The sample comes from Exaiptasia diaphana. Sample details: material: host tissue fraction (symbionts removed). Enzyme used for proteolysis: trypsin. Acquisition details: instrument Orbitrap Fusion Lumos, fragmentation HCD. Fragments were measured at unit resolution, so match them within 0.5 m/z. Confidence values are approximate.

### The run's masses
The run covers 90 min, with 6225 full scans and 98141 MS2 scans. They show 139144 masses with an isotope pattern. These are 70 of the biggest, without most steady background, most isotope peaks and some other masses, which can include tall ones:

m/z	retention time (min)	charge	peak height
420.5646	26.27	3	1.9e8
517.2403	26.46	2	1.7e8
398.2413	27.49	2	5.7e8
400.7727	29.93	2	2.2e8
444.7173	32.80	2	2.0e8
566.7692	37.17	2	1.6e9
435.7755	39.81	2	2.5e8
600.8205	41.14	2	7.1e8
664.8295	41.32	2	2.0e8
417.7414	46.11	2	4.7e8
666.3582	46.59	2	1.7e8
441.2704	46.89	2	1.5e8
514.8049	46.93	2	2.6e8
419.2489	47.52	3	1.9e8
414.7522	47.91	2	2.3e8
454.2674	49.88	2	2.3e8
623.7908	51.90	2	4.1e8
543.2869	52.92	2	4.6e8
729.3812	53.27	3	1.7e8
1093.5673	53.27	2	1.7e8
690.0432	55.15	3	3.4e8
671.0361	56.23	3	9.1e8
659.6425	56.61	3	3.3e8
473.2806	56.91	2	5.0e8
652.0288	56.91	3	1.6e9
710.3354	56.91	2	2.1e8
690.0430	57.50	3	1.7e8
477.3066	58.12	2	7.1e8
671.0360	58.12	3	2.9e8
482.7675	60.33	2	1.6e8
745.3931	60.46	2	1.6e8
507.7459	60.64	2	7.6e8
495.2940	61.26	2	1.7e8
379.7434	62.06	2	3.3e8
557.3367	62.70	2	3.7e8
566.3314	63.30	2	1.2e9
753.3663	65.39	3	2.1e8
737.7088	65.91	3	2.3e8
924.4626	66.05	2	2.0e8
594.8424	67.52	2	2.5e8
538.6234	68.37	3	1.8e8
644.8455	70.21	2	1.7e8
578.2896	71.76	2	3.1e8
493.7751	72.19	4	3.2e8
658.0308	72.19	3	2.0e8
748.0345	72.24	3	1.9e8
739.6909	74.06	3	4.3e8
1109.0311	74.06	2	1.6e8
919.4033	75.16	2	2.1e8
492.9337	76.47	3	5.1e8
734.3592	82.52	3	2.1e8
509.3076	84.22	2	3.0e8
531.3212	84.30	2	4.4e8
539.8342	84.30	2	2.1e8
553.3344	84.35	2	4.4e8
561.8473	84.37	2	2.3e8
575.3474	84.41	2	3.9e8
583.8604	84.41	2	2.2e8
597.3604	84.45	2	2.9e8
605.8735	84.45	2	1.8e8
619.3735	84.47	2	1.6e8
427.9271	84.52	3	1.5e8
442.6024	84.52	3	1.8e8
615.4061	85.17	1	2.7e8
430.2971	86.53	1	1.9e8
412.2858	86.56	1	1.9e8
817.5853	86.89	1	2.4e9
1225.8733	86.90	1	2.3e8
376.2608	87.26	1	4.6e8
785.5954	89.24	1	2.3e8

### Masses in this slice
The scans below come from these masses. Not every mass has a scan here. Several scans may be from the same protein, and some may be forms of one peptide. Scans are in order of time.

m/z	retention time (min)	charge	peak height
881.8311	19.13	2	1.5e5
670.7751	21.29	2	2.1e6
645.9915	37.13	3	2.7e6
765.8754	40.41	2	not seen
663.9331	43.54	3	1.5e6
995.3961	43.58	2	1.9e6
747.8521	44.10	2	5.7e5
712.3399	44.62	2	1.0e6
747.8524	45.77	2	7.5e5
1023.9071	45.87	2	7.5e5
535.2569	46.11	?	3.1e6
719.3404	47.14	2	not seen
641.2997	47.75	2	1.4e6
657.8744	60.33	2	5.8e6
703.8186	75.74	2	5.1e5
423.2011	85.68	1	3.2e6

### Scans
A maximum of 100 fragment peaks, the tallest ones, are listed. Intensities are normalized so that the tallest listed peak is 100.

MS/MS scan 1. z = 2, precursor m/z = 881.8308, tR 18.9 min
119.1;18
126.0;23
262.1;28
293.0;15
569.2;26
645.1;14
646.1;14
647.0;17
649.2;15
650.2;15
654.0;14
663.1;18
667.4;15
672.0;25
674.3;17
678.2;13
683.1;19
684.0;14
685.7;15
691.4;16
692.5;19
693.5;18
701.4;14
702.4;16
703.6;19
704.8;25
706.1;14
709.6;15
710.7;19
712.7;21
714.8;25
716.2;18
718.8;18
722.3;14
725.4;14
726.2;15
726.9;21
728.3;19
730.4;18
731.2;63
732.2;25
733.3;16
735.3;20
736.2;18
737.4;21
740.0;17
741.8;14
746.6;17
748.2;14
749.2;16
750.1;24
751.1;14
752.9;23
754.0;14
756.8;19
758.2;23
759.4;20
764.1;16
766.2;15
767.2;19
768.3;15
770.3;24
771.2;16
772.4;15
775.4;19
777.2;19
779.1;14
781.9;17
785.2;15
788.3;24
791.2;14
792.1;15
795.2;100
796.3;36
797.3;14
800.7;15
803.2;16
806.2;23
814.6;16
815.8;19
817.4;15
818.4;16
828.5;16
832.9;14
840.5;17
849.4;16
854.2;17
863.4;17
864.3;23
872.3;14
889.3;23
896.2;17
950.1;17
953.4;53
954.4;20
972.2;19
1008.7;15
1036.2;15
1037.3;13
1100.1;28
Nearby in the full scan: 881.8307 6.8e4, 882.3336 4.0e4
Peak labels:
ion	m/z
b2+	262.1
y4+	569.2
b6-H2O+	645.1
b6+	663.1
y6+	795.2
y6+ M+1	796.3
y8+	953.4
y8+ M+1	954.4
Top hit: TC(+57.02)GTDQM(+15.99)GTPESM(+15.99)C(+57.02)R (99%)
Source protein: Uncharacterized protein (A0A913XL18)

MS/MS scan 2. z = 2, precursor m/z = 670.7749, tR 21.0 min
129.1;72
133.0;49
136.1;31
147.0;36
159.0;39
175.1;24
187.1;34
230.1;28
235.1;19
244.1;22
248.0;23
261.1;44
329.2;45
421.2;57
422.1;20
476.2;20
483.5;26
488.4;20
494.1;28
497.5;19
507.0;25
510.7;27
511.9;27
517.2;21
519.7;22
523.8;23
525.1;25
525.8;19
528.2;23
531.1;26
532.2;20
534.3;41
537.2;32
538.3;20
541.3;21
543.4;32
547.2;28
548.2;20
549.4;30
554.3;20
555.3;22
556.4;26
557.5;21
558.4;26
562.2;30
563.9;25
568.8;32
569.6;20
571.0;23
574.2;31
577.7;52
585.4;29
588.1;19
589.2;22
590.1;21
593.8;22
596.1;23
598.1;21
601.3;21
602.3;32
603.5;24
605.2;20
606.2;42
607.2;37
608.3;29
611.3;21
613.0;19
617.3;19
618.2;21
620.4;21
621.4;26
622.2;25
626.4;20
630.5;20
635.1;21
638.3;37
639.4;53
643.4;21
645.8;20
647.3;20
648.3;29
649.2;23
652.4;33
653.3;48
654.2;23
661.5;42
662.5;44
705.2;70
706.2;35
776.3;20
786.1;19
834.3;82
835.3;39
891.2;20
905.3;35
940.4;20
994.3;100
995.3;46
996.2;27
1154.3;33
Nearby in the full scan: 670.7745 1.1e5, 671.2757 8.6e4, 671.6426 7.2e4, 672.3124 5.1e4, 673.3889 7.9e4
Peak labels:
ion	m/z
y1-H2O+	129.1
y1+	147.0
a2+	159.0
b2+	187.1
y2-NH3+	244.1
y2+	261.1
y3+	421.2
y3+ M+1	422.1
b4+	507.0
y4-NH3+	517.2
y4+	534.3
y9++	577.7
y10++	621.4
y5+	648.3
parent-H2O++	661.5
y6+	705.2
y6+ M+1	706.2
y7+	834.3
y7+ M+1	835.3
y8+	994.3
y8+ M+1	995.3
y9+	1154.3
Top hit: VSC(+57.02)C(+57.02)EGNLC(+57.02)NK (99%)
Source protein: Uncharacterized protein (A0A913XL18)

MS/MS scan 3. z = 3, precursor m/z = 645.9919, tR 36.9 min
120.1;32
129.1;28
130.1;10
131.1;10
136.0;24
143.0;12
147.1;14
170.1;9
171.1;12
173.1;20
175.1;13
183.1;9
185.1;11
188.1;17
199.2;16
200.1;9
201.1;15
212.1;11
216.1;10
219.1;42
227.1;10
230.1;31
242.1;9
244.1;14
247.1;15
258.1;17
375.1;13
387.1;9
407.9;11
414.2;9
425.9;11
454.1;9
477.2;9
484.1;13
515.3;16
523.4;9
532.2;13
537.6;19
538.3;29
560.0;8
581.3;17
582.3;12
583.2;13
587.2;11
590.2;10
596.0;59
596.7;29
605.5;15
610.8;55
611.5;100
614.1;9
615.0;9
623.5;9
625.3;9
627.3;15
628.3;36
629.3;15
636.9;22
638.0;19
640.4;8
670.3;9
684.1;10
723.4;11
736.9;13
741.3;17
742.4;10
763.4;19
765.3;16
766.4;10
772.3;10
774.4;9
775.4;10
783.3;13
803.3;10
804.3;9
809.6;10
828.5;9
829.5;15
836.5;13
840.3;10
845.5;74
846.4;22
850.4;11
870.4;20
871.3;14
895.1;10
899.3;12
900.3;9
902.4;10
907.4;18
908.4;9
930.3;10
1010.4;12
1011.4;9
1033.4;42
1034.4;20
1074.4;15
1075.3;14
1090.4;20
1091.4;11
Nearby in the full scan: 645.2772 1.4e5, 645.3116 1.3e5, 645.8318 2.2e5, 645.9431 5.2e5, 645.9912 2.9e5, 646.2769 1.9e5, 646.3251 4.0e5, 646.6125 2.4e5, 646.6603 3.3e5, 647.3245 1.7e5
Peak labels:
ion	m/z
Imm-F	120.1
y1+	147.1
a2+	219.1
b2+	247.1
y4+	484.1
b9++	515.3
y5+	583.2
y16++	845.5
y8+	850.4
y17++	895.1
y9+	907.4
y9+ M+1	908.4
b8+	930.3
Top hit: FVASSHDE(+57.02)VGPGIVHEAK (30%) or FVASSH(+57.02)DEVGPGIVHEAK (20%) or FVASSHD(+57.02)EVGPGIVHEAK (20%)
The fragments leave the site open.
Source protein: UspA domain-containing protein (A0A913WZU0), if the peptide is right

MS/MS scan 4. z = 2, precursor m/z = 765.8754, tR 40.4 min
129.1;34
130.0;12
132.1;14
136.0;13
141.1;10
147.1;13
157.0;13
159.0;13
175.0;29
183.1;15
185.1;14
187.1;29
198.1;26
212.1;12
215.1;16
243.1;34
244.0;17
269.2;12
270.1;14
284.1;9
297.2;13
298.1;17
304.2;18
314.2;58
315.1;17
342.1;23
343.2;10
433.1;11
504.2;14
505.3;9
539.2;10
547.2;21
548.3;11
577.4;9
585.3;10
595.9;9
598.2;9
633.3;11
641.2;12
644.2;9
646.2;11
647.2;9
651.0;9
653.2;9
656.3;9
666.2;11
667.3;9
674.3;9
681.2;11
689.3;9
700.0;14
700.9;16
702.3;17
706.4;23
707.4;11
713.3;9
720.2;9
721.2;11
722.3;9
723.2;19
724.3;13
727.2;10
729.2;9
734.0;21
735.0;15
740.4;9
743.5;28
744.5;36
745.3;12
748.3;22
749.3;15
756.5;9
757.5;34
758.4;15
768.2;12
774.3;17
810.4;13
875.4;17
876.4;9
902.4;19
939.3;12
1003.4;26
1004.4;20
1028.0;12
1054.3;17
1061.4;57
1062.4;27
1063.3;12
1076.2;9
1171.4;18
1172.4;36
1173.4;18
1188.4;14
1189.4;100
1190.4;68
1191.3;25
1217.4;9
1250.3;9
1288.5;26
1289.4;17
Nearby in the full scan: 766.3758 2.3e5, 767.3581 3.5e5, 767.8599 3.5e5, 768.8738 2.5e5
Peak labels: -
Top hit: no confident match

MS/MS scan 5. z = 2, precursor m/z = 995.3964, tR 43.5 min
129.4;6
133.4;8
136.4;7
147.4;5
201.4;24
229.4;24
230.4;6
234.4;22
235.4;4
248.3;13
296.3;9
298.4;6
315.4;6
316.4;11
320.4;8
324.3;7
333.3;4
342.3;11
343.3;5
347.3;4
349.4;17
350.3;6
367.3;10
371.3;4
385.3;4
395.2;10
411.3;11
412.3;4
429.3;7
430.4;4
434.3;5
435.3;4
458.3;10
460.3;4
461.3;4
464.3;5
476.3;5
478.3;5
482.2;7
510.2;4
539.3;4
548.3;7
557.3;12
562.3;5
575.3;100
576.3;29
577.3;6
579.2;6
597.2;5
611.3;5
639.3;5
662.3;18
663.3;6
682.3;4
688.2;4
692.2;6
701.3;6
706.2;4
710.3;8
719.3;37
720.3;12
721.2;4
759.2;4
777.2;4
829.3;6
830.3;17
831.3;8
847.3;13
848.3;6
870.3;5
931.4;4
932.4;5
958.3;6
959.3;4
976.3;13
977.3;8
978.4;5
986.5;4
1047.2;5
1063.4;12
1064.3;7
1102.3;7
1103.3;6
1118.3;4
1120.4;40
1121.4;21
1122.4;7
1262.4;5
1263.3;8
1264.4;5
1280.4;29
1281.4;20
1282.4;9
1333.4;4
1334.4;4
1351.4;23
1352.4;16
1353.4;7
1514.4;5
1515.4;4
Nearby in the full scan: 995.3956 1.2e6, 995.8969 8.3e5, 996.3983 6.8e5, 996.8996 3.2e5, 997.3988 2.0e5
Peak labels:
ion	m/z
b2+	229.4
y2+	234.4
b3+	316.4
y3+	349.4
y3+ M+1	350.3
b4-H2O+	458.3
y4-H2O+	460.3
b4+	476.3
y4+	478.3
y5-H2O+	557.3
y5+	575.3
y5+ M+1	576.3
a5+	611.3
b5+	639.3
y6+	662.3
y6+ M+1	663.3
a6+	682.3
b6-H2O+	692.2
y7-H2O+	701.3
b6+	710.3
y7+	719.3
y7+ M+1	720.3
y8-NH3+	830.3
y8-NH3+ M+1	831.3
y8+	847.3
y8+ M+1	848.3
b7+	870.3
y9+	976.3
y9+ M+1	977.3
y10+	1063.4
y10+ M+1	1064.3
y11+	1120.4
y11+ M+1	1121.4
y12+	1280.4
y12+ M+1	1281.4
y13+	1351.4
y13+ M+1	1352.4
Top hit: DLSC(+57.02)YAC(+57.02)GSEQGSPEDSK (99%)
Source protein: Uncharacterized protein (A0A913XL18)

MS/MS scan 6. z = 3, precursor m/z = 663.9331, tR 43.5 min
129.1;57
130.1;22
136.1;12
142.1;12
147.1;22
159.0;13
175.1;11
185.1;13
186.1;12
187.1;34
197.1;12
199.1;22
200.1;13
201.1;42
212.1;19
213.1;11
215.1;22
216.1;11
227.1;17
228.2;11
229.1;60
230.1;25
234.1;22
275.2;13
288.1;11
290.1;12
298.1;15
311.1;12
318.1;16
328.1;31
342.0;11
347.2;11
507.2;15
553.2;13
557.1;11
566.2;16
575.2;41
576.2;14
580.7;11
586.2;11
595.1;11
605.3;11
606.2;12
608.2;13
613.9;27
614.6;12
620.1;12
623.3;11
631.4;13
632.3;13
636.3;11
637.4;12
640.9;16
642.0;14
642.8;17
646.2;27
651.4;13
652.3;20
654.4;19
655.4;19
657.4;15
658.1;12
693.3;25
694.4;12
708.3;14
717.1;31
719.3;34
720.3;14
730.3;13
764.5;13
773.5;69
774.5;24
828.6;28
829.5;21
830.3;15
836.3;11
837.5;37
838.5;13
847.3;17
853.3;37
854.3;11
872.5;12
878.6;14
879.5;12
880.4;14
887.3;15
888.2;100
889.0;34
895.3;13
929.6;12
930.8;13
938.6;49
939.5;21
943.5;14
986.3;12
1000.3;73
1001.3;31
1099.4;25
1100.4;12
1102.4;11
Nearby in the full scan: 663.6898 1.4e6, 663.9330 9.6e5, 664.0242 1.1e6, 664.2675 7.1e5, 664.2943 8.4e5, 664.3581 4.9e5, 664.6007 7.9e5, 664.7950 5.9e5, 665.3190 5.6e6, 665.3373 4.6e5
Same neutral mass as scan 5, in a different charge state and at about the same time. Recurring here: that scan's b2+, y2+, y5+, y7+ and y8+.
Peak labels:
ion	m/z
y1-H2O+	129.1
Imm-Y	136.1
y1+	147.1
a2+	201.1
b2+	229.1
y2+	234.1
a3+ or y5++	288.1
b3-H2O+	298.1
y5+	575.2
y5+ M+1	576.2
b11++	636.3
y12++	640.9
parent-H2O+++	658.1
b13++	708.3
y7+	719.3
y7+ M+1	720.3
y15++	837.5
y8+	847.3
Top hit: DLSC(+57.02)YAC(+57.02)GSEQGSPEDSK (99%)
Source protein: Uncharacterized protein (A0A913XL18)

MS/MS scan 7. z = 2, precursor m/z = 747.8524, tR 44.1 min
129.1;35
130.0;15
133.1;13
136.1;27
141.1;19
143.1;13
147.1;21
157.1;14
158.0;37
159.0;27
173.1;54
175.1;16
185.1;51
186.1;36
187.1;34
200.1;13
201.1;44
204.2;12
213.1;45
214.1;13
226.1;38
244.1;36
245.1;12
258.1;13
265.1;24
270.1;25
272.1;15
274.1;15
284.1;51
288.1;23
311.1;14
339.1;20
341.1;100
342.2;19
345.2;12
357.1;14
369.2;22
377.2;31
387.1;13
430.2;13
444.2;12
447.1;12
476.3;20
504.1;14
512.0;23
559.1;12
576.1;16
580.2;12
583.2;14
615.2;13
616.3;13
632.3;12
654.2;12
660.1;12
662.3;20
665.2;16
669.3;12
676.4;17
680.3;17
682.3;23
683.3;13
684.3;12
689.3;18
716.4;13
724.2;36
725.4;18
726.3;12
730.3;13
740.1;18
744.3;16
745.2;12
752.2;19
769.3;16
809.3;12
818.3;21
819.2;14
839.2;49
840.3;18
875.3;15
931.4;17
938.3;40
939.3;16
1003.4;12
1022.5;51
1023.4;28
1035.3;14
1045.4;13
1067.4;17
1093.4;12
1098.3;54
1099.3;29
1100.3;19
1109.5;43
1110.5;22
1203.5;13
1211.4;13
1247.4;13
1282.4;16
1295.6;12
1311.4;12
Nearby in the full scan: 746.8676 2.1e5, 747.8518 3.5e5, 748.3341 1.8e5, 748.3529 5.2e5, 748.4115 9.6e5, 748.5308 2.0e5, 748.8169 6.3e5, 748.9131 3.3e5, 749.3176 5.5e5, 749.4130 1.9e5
Peak labels:
ion	m/z
y1-H2O+	129.1
y1+	147.1
a2+	185.1
b2+	213.1
b3+	284.1
a4+	369.2
y4+	580.2
y6+	724.2
y6+ M+1	725.4
y7+	839.2
y7+ M+1	840.3
y8+	938.3
y8+ M+1	939.3
y9+	1098.3
y9+ M+1	1099.3
y10+	1211.4
y11+	1282.4
Top hit: VIAIC(+57.02)VDGSE(+57.02)C(+57.02)SK (70%)
Source protein: UspA domain-containing protein (A0A913WZU0), if the peptide is right

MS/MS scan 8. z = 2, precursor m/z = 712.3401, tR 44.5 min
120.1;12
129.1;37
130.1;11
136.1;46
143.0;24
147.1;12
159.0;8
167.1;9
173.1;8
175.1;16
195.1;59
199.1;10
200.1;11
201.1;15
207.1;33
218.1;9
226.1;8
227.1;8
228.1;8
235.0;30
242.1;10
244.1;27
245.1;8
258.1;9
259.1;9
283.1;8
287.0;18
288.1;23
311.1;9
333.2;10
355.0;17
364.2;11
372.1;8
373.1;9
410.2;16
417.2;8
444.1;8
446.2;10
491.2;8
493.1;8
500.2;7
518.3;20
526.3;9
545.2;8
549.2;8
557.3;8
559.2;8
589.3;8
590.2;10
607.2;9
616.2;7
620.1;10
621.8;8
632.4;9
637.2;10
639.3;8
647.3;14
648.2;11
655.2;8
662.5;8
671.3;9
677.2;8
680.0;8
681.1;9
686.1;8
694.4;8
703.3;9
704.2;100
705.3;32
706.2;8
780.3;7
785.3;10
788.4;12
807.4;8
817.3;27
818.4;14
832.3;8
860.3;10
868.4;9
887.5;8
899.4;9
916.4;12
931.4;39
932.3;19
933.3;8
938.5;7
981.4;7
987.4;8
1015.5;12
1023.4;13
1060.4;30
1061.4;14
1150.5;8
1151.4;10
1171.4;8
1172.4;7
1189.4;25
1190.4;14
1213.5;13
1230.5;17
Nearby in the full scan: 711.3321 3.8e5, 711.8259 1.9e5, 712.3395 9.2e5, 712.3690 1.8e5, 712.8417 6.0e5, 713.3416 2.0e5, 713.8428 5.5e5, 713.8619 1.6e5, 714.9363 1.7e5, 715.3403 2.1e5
Peak labels:
ion	m/z
y1+	175.1
a2+	207.1
b2+	235.0
y2+	288.1
b3+	364.2
y3+	417.2
b4+	493.1
y4-H2O+	500.2
y4+	518.3
b5-NH3+	590.2
b5+	607.2
y11-H2O++	621.8
y5+	647.3
parent-H2O++	703.3
y6+	704.2
y6+ M+1	705.3
y7+	817.3
y7+ M+1	818.4
y8+	931.4
y8+ M+1	932.3
y9+	1060.4
y9+ M+1	1061.4
y10-H2O+	1171.4
y10+	1189.4
y10+ M+1	1190.4
Top hit: YAEENLGETEIR (99%)
Source protein: 26S proteasome non-ATPase regulatory subunit 6 (A0A913XM97)

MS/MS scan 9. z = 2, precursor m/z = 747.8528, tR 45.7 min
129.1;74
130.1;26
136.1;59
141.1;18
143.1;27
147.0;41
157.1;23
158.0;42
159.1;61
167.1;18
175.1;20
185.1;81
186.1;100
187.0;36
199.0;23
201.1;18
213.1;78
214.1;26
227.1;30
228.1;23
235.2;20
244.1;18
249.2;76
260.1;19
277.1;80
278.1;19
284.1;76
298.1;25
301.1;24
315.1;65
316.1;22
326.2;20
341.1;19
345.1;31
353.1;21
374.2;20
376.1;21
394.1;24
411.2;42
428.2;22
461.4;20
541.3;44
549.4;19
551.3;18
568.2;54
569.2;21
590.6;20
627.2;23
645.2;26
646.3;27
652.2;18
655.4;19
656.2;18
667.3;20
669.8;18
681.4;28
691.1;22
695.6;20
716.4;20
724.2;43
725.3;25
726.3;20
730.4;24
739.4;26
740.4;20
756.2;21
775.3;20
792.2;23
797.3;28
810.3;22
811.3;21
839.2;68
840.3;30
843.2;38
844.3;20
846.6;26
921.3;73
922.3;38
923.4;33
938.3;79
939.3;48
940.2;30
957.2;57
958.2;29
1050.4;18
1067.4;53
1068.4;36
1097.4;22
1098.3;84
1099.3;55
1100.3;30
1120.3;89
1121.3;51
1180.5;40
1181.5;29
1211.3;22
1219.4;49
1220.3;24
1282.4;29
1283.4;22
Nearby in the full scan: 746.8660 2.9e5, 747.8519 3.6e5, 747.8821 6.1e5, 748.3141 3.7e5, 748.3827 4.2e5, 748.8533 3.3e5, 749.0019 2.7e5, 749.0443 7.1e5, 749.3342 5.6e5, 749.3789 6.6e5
Peak labels:
ion	m/z
y1+	147.0
a2+	185.1
b2+	213.1
b3+	284.1
y3+	394.1
y5+	667.3
y6+	724.2
y6+ M+1	725.3
b8-H2O+	810.3
y7+	839.2
y7+ M+1	840.3
y8+	938.3
y8+ M+1	939.3
y9+	1098.3
y9+ M+1	1099.3
y10+	1211.3
y11+	1282.4
y11+ M+1	1283.4
Top hit: VIAIC(+57.02)VDGSE(+57.02)C(+57.02)SK (65%) or VIAIC(+57.02)VD(+57.02)GSEC(+57.02)SK (5%)
The fragments leave the site open.
Source protein: UspA domain-containing protein (A0A913WZU0), if the peptide is right

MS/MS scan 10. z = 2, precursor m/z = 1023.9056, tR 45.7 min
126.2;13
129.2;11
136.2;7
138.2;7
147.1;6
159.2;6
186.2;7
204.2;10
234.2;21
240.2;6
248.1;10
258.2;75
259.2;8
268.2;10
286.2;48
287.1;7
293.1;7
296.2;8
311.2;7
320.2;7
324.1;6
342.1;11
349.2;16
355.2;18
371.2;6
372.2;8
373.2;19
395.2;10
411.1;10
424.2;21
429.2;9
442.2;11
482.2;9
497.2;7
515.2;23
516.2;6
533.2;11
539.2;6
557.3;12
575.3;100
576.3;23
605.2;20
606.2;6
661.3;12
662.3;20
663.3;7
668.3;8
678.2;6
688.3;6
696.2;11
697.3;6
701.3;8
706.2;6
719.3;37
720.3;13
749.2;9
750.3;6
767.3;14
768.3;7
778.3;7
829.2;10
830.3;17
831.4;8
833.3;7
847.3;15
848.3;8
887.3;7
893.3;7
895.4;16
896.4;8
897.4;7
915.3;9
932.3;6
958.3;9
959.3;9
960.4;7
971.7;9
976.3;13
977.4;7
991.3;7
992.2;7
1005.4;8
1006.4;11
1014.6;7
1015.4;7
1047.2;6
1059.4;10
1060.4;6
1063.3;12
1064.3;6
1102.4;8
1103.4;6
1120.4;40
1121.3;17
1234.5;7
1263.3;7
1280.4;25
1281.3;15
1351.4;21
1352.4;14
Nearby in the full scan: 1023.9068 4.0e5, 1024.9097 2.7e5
Peak labels:
ion	m/z
Imm-Y	136.2
y1+	147.1
y2+	234.2
a2+	258.2
b2-H2O+	268.2
b2+	286.2
y3+	349.2
b3-H2O+	355.2
b3+	373.2
b4-H2O+	515.2
b4-H2O+ M+1	516.2
b4+	533.2
y5-H2O+	557.3
y5+	575.3
y5+ M+1	576.3
y6+	662.3
y6+ M+1	663.3
a5+	668.3
b5-H2O+	678.2
b5+	696.2
b5+ M+1	697.3
y7-H2O+	701.3
y7+	719.3
y7+ M+1	720.3
b6-H2O+	749.2
b6+	767.3
b6+ M+1	768.3
y8-NH3+	830.3
y8-NH3+ M+1	831.4
y8+	847.3
y8+ M+1	848.3
y9-H2O+	958.3
y9+	976.3
y9+ M+1	977.4
y10+	1063.3
y10+ M+1	1064.3
y11-H2O+	1102.4
y11+	1120.4
y11+ M+1	1121.3
y12+	1280.4
y12+ M+1	1281.3
y13+	1351.4
y13+ M+1	1352.4
Top hit: D(+57.02)LSC(+57.02)YAC(+57.02)GSEQGSPEDSK (40%) or (+57.02)-DLSC(+57.02)YAC(+57.02)GSEQGSPEDSK (30%)
The fragments leave the site open.
Source protein: Uncharacterized protein (A0A913XL18), if the peptide is right

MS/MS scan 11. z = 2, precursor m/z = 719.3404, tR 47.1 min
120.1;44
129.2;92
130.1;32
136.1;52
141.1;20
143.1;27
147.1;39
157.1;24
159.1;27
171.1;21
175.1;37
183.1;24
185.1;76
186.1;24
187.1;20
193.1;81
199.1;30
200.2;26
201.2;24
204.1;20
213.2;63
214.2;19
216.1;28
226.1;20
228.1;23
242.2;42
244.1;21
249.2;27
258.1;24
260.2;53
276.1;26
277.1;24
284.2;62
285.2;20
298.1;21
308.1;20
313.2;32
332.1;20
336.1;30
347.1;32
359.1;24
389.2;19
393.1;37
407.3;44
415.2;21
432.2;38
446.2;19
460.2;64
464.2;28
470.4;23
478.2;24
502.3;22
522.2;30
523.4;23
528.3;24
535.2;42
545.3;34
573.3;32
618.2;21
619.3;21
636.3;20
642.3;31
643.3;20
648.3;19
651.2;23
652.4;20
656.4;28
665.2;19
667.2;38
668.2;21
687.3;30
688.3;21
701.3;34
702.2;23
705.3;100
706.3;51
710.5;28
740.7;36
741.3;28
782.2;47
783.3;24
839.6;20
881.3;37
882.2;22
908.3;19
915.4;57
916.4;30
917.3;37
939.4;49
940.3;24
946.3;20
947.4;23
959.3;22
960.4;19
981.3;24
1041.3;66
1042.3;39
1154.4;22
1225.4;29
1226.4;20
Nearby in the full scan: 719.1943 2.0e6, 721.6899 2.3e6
Peak labels:
ion	m/z
y1+	147.1
a2+	185.1
b2+	213.2
b3+	284.2
b6+	656.4
y6+	667.2
y6+ M+1	668.2
parent-H2O++	710.5
y7+	782.2
y7+ M+1	783.3
y8+	881.3
y8+ M+1	882.2
b9+	915.4
b9+ M+1	916.4
y9+	1041.3
y9+ M+1	1042.3
y10+	1154.4
y11+	1225.4
y11+ M+1	1226.4
Top hit: VIAIC(+57.02)VDGSEC(+57.02)SK (99%)
Source protein: UspA domain-containing protein (A0A913WZU0)

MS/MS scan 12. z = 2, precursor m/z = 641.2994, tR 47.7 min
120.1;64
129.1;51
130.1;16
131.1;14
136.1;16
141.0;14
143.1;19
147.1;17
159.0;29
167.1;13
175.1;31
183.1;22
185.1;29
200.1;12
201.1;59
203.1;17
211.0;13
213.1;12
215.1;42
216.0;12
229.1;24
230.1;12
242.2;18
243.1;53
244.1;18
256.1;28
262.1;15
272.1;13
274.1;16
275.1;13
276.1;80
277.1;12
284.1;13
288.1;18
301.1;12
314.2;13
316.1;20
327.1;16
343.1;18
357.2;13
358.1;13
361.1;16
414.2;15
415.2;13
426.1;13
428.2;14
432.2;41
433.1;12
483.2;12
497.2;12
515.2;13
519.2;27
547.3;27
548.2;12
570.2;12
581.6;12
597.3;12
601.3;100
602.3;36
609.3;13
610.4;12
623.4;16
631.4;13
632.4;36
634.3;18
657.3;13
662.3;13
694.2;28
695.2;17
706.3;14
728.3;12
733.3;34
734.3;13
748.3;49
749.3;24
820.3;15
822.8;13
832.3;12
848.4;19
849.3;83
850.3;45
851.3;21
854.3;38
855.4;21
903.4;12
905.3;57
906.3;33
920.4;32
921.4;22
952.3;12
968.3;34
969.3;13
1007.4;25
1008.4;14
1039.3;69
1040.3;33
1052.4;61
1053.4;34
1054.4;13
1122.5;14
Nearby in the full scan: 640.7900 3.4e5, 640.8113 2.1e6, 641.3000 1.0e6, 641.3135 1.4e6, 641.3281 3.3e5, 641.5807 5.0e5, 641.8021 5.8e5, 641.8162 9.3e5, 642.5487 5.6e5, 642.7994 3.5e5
Peak labels:
ion	m/z
Imm-F	120.1
y1+	175.1
a2+	215.1
b2+	243.1
y2+	262.1
y5++	274.1
b3+	314.2
y3-H2O+	357.2
y3-NH3+	358.1
y4-H2O+	414.2
b4+	428.2
y4+	432.2
y4+ M+1	433.1
y5+	547.3
y5+ M+1	548.2
b5-H2O+	570.2
parent-H2O++	632.4
y6+	694.2
b7-H2O+	832.3
y7+	854.3
y7+ M+1	855.4
y8+	968.3
y8+ M+1	969.3
y9+	1039.3
y9+ M+1	1040.3
Top hit: LEANC(+57.02)FDGISR (99%)
Source protein: Eukaryotic translation initiation factor 4C (A0A913Y4U4)

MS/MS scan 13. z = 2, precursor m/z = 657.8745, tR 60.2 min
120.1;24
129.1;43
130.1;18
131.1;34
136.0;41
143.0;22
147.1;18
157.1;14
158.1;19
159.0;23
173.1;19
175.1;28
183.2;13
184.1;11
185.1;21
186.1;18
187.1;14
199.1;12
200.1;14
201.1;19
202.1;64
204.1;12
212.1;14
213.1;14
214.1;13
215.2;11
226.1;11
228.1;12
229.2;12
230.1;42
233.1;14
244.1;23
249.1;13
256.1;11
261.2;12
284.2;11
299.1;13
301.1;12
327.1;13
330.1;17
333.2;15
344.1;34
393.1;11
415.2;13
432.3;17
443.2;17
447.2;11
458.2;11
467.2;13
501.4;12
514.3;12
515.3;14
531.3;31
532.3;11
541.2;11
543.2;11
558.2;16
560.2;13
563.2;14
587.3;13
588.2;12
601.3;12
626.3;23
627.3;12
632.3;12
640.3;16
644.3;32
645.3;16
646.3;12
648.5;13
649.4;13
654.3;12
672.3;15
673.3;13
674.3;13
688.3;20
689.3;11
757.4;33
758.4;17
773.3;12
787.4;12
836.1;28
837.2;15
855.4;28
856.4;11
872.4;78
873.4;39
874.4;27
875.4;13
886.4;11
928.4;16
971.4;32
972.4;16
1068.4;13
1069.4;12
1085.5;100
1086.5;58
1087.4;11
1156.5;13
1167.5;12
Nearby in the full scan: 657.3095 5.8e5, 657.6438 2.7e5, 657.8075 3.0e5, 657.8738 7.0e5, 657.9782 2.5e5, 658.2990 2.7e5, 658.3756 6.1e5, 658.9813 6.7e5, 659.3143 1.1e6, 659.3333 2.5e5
Peak labels:
ion	m/z
a1+	131.1
y1-H2O+	157.1
b1+	159.0
y1+	175.1
a2+	202.1
b2-H2O+	212.1
b2+	230.1
y3+	333.2
b3+	344.1
a4+ or y4-NH3+	415.2
y4+	432.3
b4+	443.2
y5-NH3+	514.3
y5+	531.3
y5+ M+1	532.3
b5-NH3+	541.2
y10++	543.2
b5+	558.2
y6-H2O+	626.3
y6+	644.3
y6+ M+1	645.3
y7+	757.4
y7+ M+1	758.4
y8+	872.4
y8+ M+1	873.4
y9+	971.4
y9+ M+1	972.4
y10+	1085.5
y10+ M+1	1086.5
y11+	1156.5
Top hit: (+57.02)-TANVDLIVVGTR (85%)
Source protein: UspA domain-containing protein (A0A913WZU0)

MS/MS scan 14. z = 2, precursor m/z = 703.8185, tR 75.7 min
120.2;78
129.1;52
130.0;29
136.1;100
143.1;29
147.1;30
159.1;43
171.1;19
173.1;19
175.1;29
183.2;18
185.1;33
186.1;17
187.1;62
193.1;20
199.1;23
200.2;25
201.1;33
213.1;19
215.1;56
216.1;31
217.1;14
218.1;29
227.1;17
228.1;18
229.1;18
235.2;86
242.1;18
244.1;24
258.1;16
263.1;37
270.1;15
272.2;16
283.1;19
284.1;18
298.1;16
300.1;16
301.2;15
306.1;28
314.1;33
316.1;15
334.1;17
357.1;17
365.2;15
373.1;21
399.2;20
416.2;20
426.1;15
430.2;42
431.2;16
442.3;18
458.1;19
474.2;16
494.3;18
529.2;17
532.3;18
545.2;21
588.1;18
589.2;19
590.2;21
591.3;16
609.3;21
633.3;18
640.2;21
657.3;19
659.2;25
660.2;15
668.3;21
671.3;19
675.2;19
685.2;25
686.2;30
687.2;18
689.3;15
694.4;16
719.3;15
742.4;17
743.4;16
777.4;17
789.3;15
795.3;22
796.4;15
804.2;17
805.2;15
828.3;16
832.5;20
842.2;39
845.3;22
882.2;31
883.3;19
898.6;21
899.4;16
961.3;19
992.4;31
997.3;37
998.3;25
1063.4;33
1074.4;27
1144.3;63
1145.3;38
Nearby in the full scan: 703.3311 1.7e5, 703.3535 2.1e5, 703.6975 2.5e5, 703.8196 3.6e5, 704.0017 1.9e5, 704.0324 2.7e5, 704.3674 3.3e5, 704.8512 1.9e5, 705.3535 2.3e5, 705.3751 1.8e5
Peak labels:
ion	m/z
Imm-F	120.2
y1-H2O+	129.1
Imm-Y	136.1
y1+	147.1
Imm-W	159.1
y2+	218.1
a2+	235.2
b2+	263.1
y3+	365.2
y4+	494.3
y5+	609.3
y6+	795.3
y6+ M+1	796.4
y7+	882.2
y7+ M+1	883.3
y8+	997.3
y8+ M+1	998.3
y9+	1144.3
y9+ M+1	1145.3
Top hit: VYFDSWDEFAK (99%)
Source protein: Signal recognition particle 9 kDa protein (A0A913WVN6)

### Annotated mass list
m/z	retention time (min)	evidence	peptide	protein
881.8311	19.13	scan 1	TC(+57.02)GTDQM(+15.99)GTPESM(+15.99)C(+57.02)R	Uncharacterized protein (A0A913XL18)
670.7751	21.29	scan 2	VSC(+57.02)C(+57.02)EGNLC(+57.02)NK	Uncharacterized protein (A0A913XL18)
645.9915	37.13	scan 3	FVASSHDE(+57.02)VGPGIVHEAK (only a guess)	UspA domain-containing protein (A0A913WZU0), if the peptide is right
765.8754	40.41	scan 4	not assigned	-
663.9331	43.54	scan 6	DLSC(+57.02)YAC(+57.02)GSEQGSPEDSK	Uncharacterized protein (A0A913XL18)
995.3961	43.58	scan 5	DLSC(+57.02)YAC(+57.02)GSEQGSPEDSK	Uncharacterized protein (A0A913XL18)
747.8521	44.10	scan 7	VIAIC(+57.02)VDGSE(+57.02)C(+57.02)SK (uncertain)	UspA domain-containing protein (A0A913WZU0), if the peptide is right
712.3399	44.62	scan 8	YAEENLGETEIR	26S proteasome non-ATPase regulatory subunit 6 (A0A913XM97)
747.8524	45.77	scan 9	VIAIC(+57.02)VDGSE(+57.02)C(+57.02)SK (uncertain)	UspA domain-containing protein (A0A913WZU0), if the peptide is right
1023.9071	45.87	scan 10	D(+57.02)LSC(+57.02)YAC(+57.02)GSEQGSPEDSK (only a guess)	Uncharacterized protein (A0A913XL18), if the peptide is right
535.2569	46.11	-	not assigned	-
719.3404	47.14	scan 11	VIAIC(+57.02)VDGSEC(+57.02)SK	UspA domain-containing protein (A0A913WZU0)
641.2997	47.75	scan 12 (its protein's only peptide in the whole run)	LEANC(+57.02)FDGISR	Eukaryotic translation initiation factor 4C (A0A913Y4U4) (rests on one peptide)
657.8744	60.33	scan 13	(+57.02)-TANVDLIVVGTR	UspA domain-containing protein (A0A913WZU0)
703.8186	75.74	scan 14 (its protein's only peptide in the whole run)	VYFDSWDEFAK	Signal recognition particle 9 kDa protein (A0A913WVN6) (rests on one peptide)
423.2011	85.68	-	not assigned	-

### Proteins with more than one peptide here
- Scans 1, 2, 5 and 6: 3 peptides of Uncharacterized protein (A0A913XL18). These scans cover residues 142-159, 167-181 and 228-238 of its 268 residues. Scan 10 may belong here too.
- Scans 11 and 13: 2 peptides of UspA domain-containing protein (A0A913WZU0). These scans cover residues 6-18 and 116-127 of its 161 residues. Scans 3, 7 and 9 may belong here too.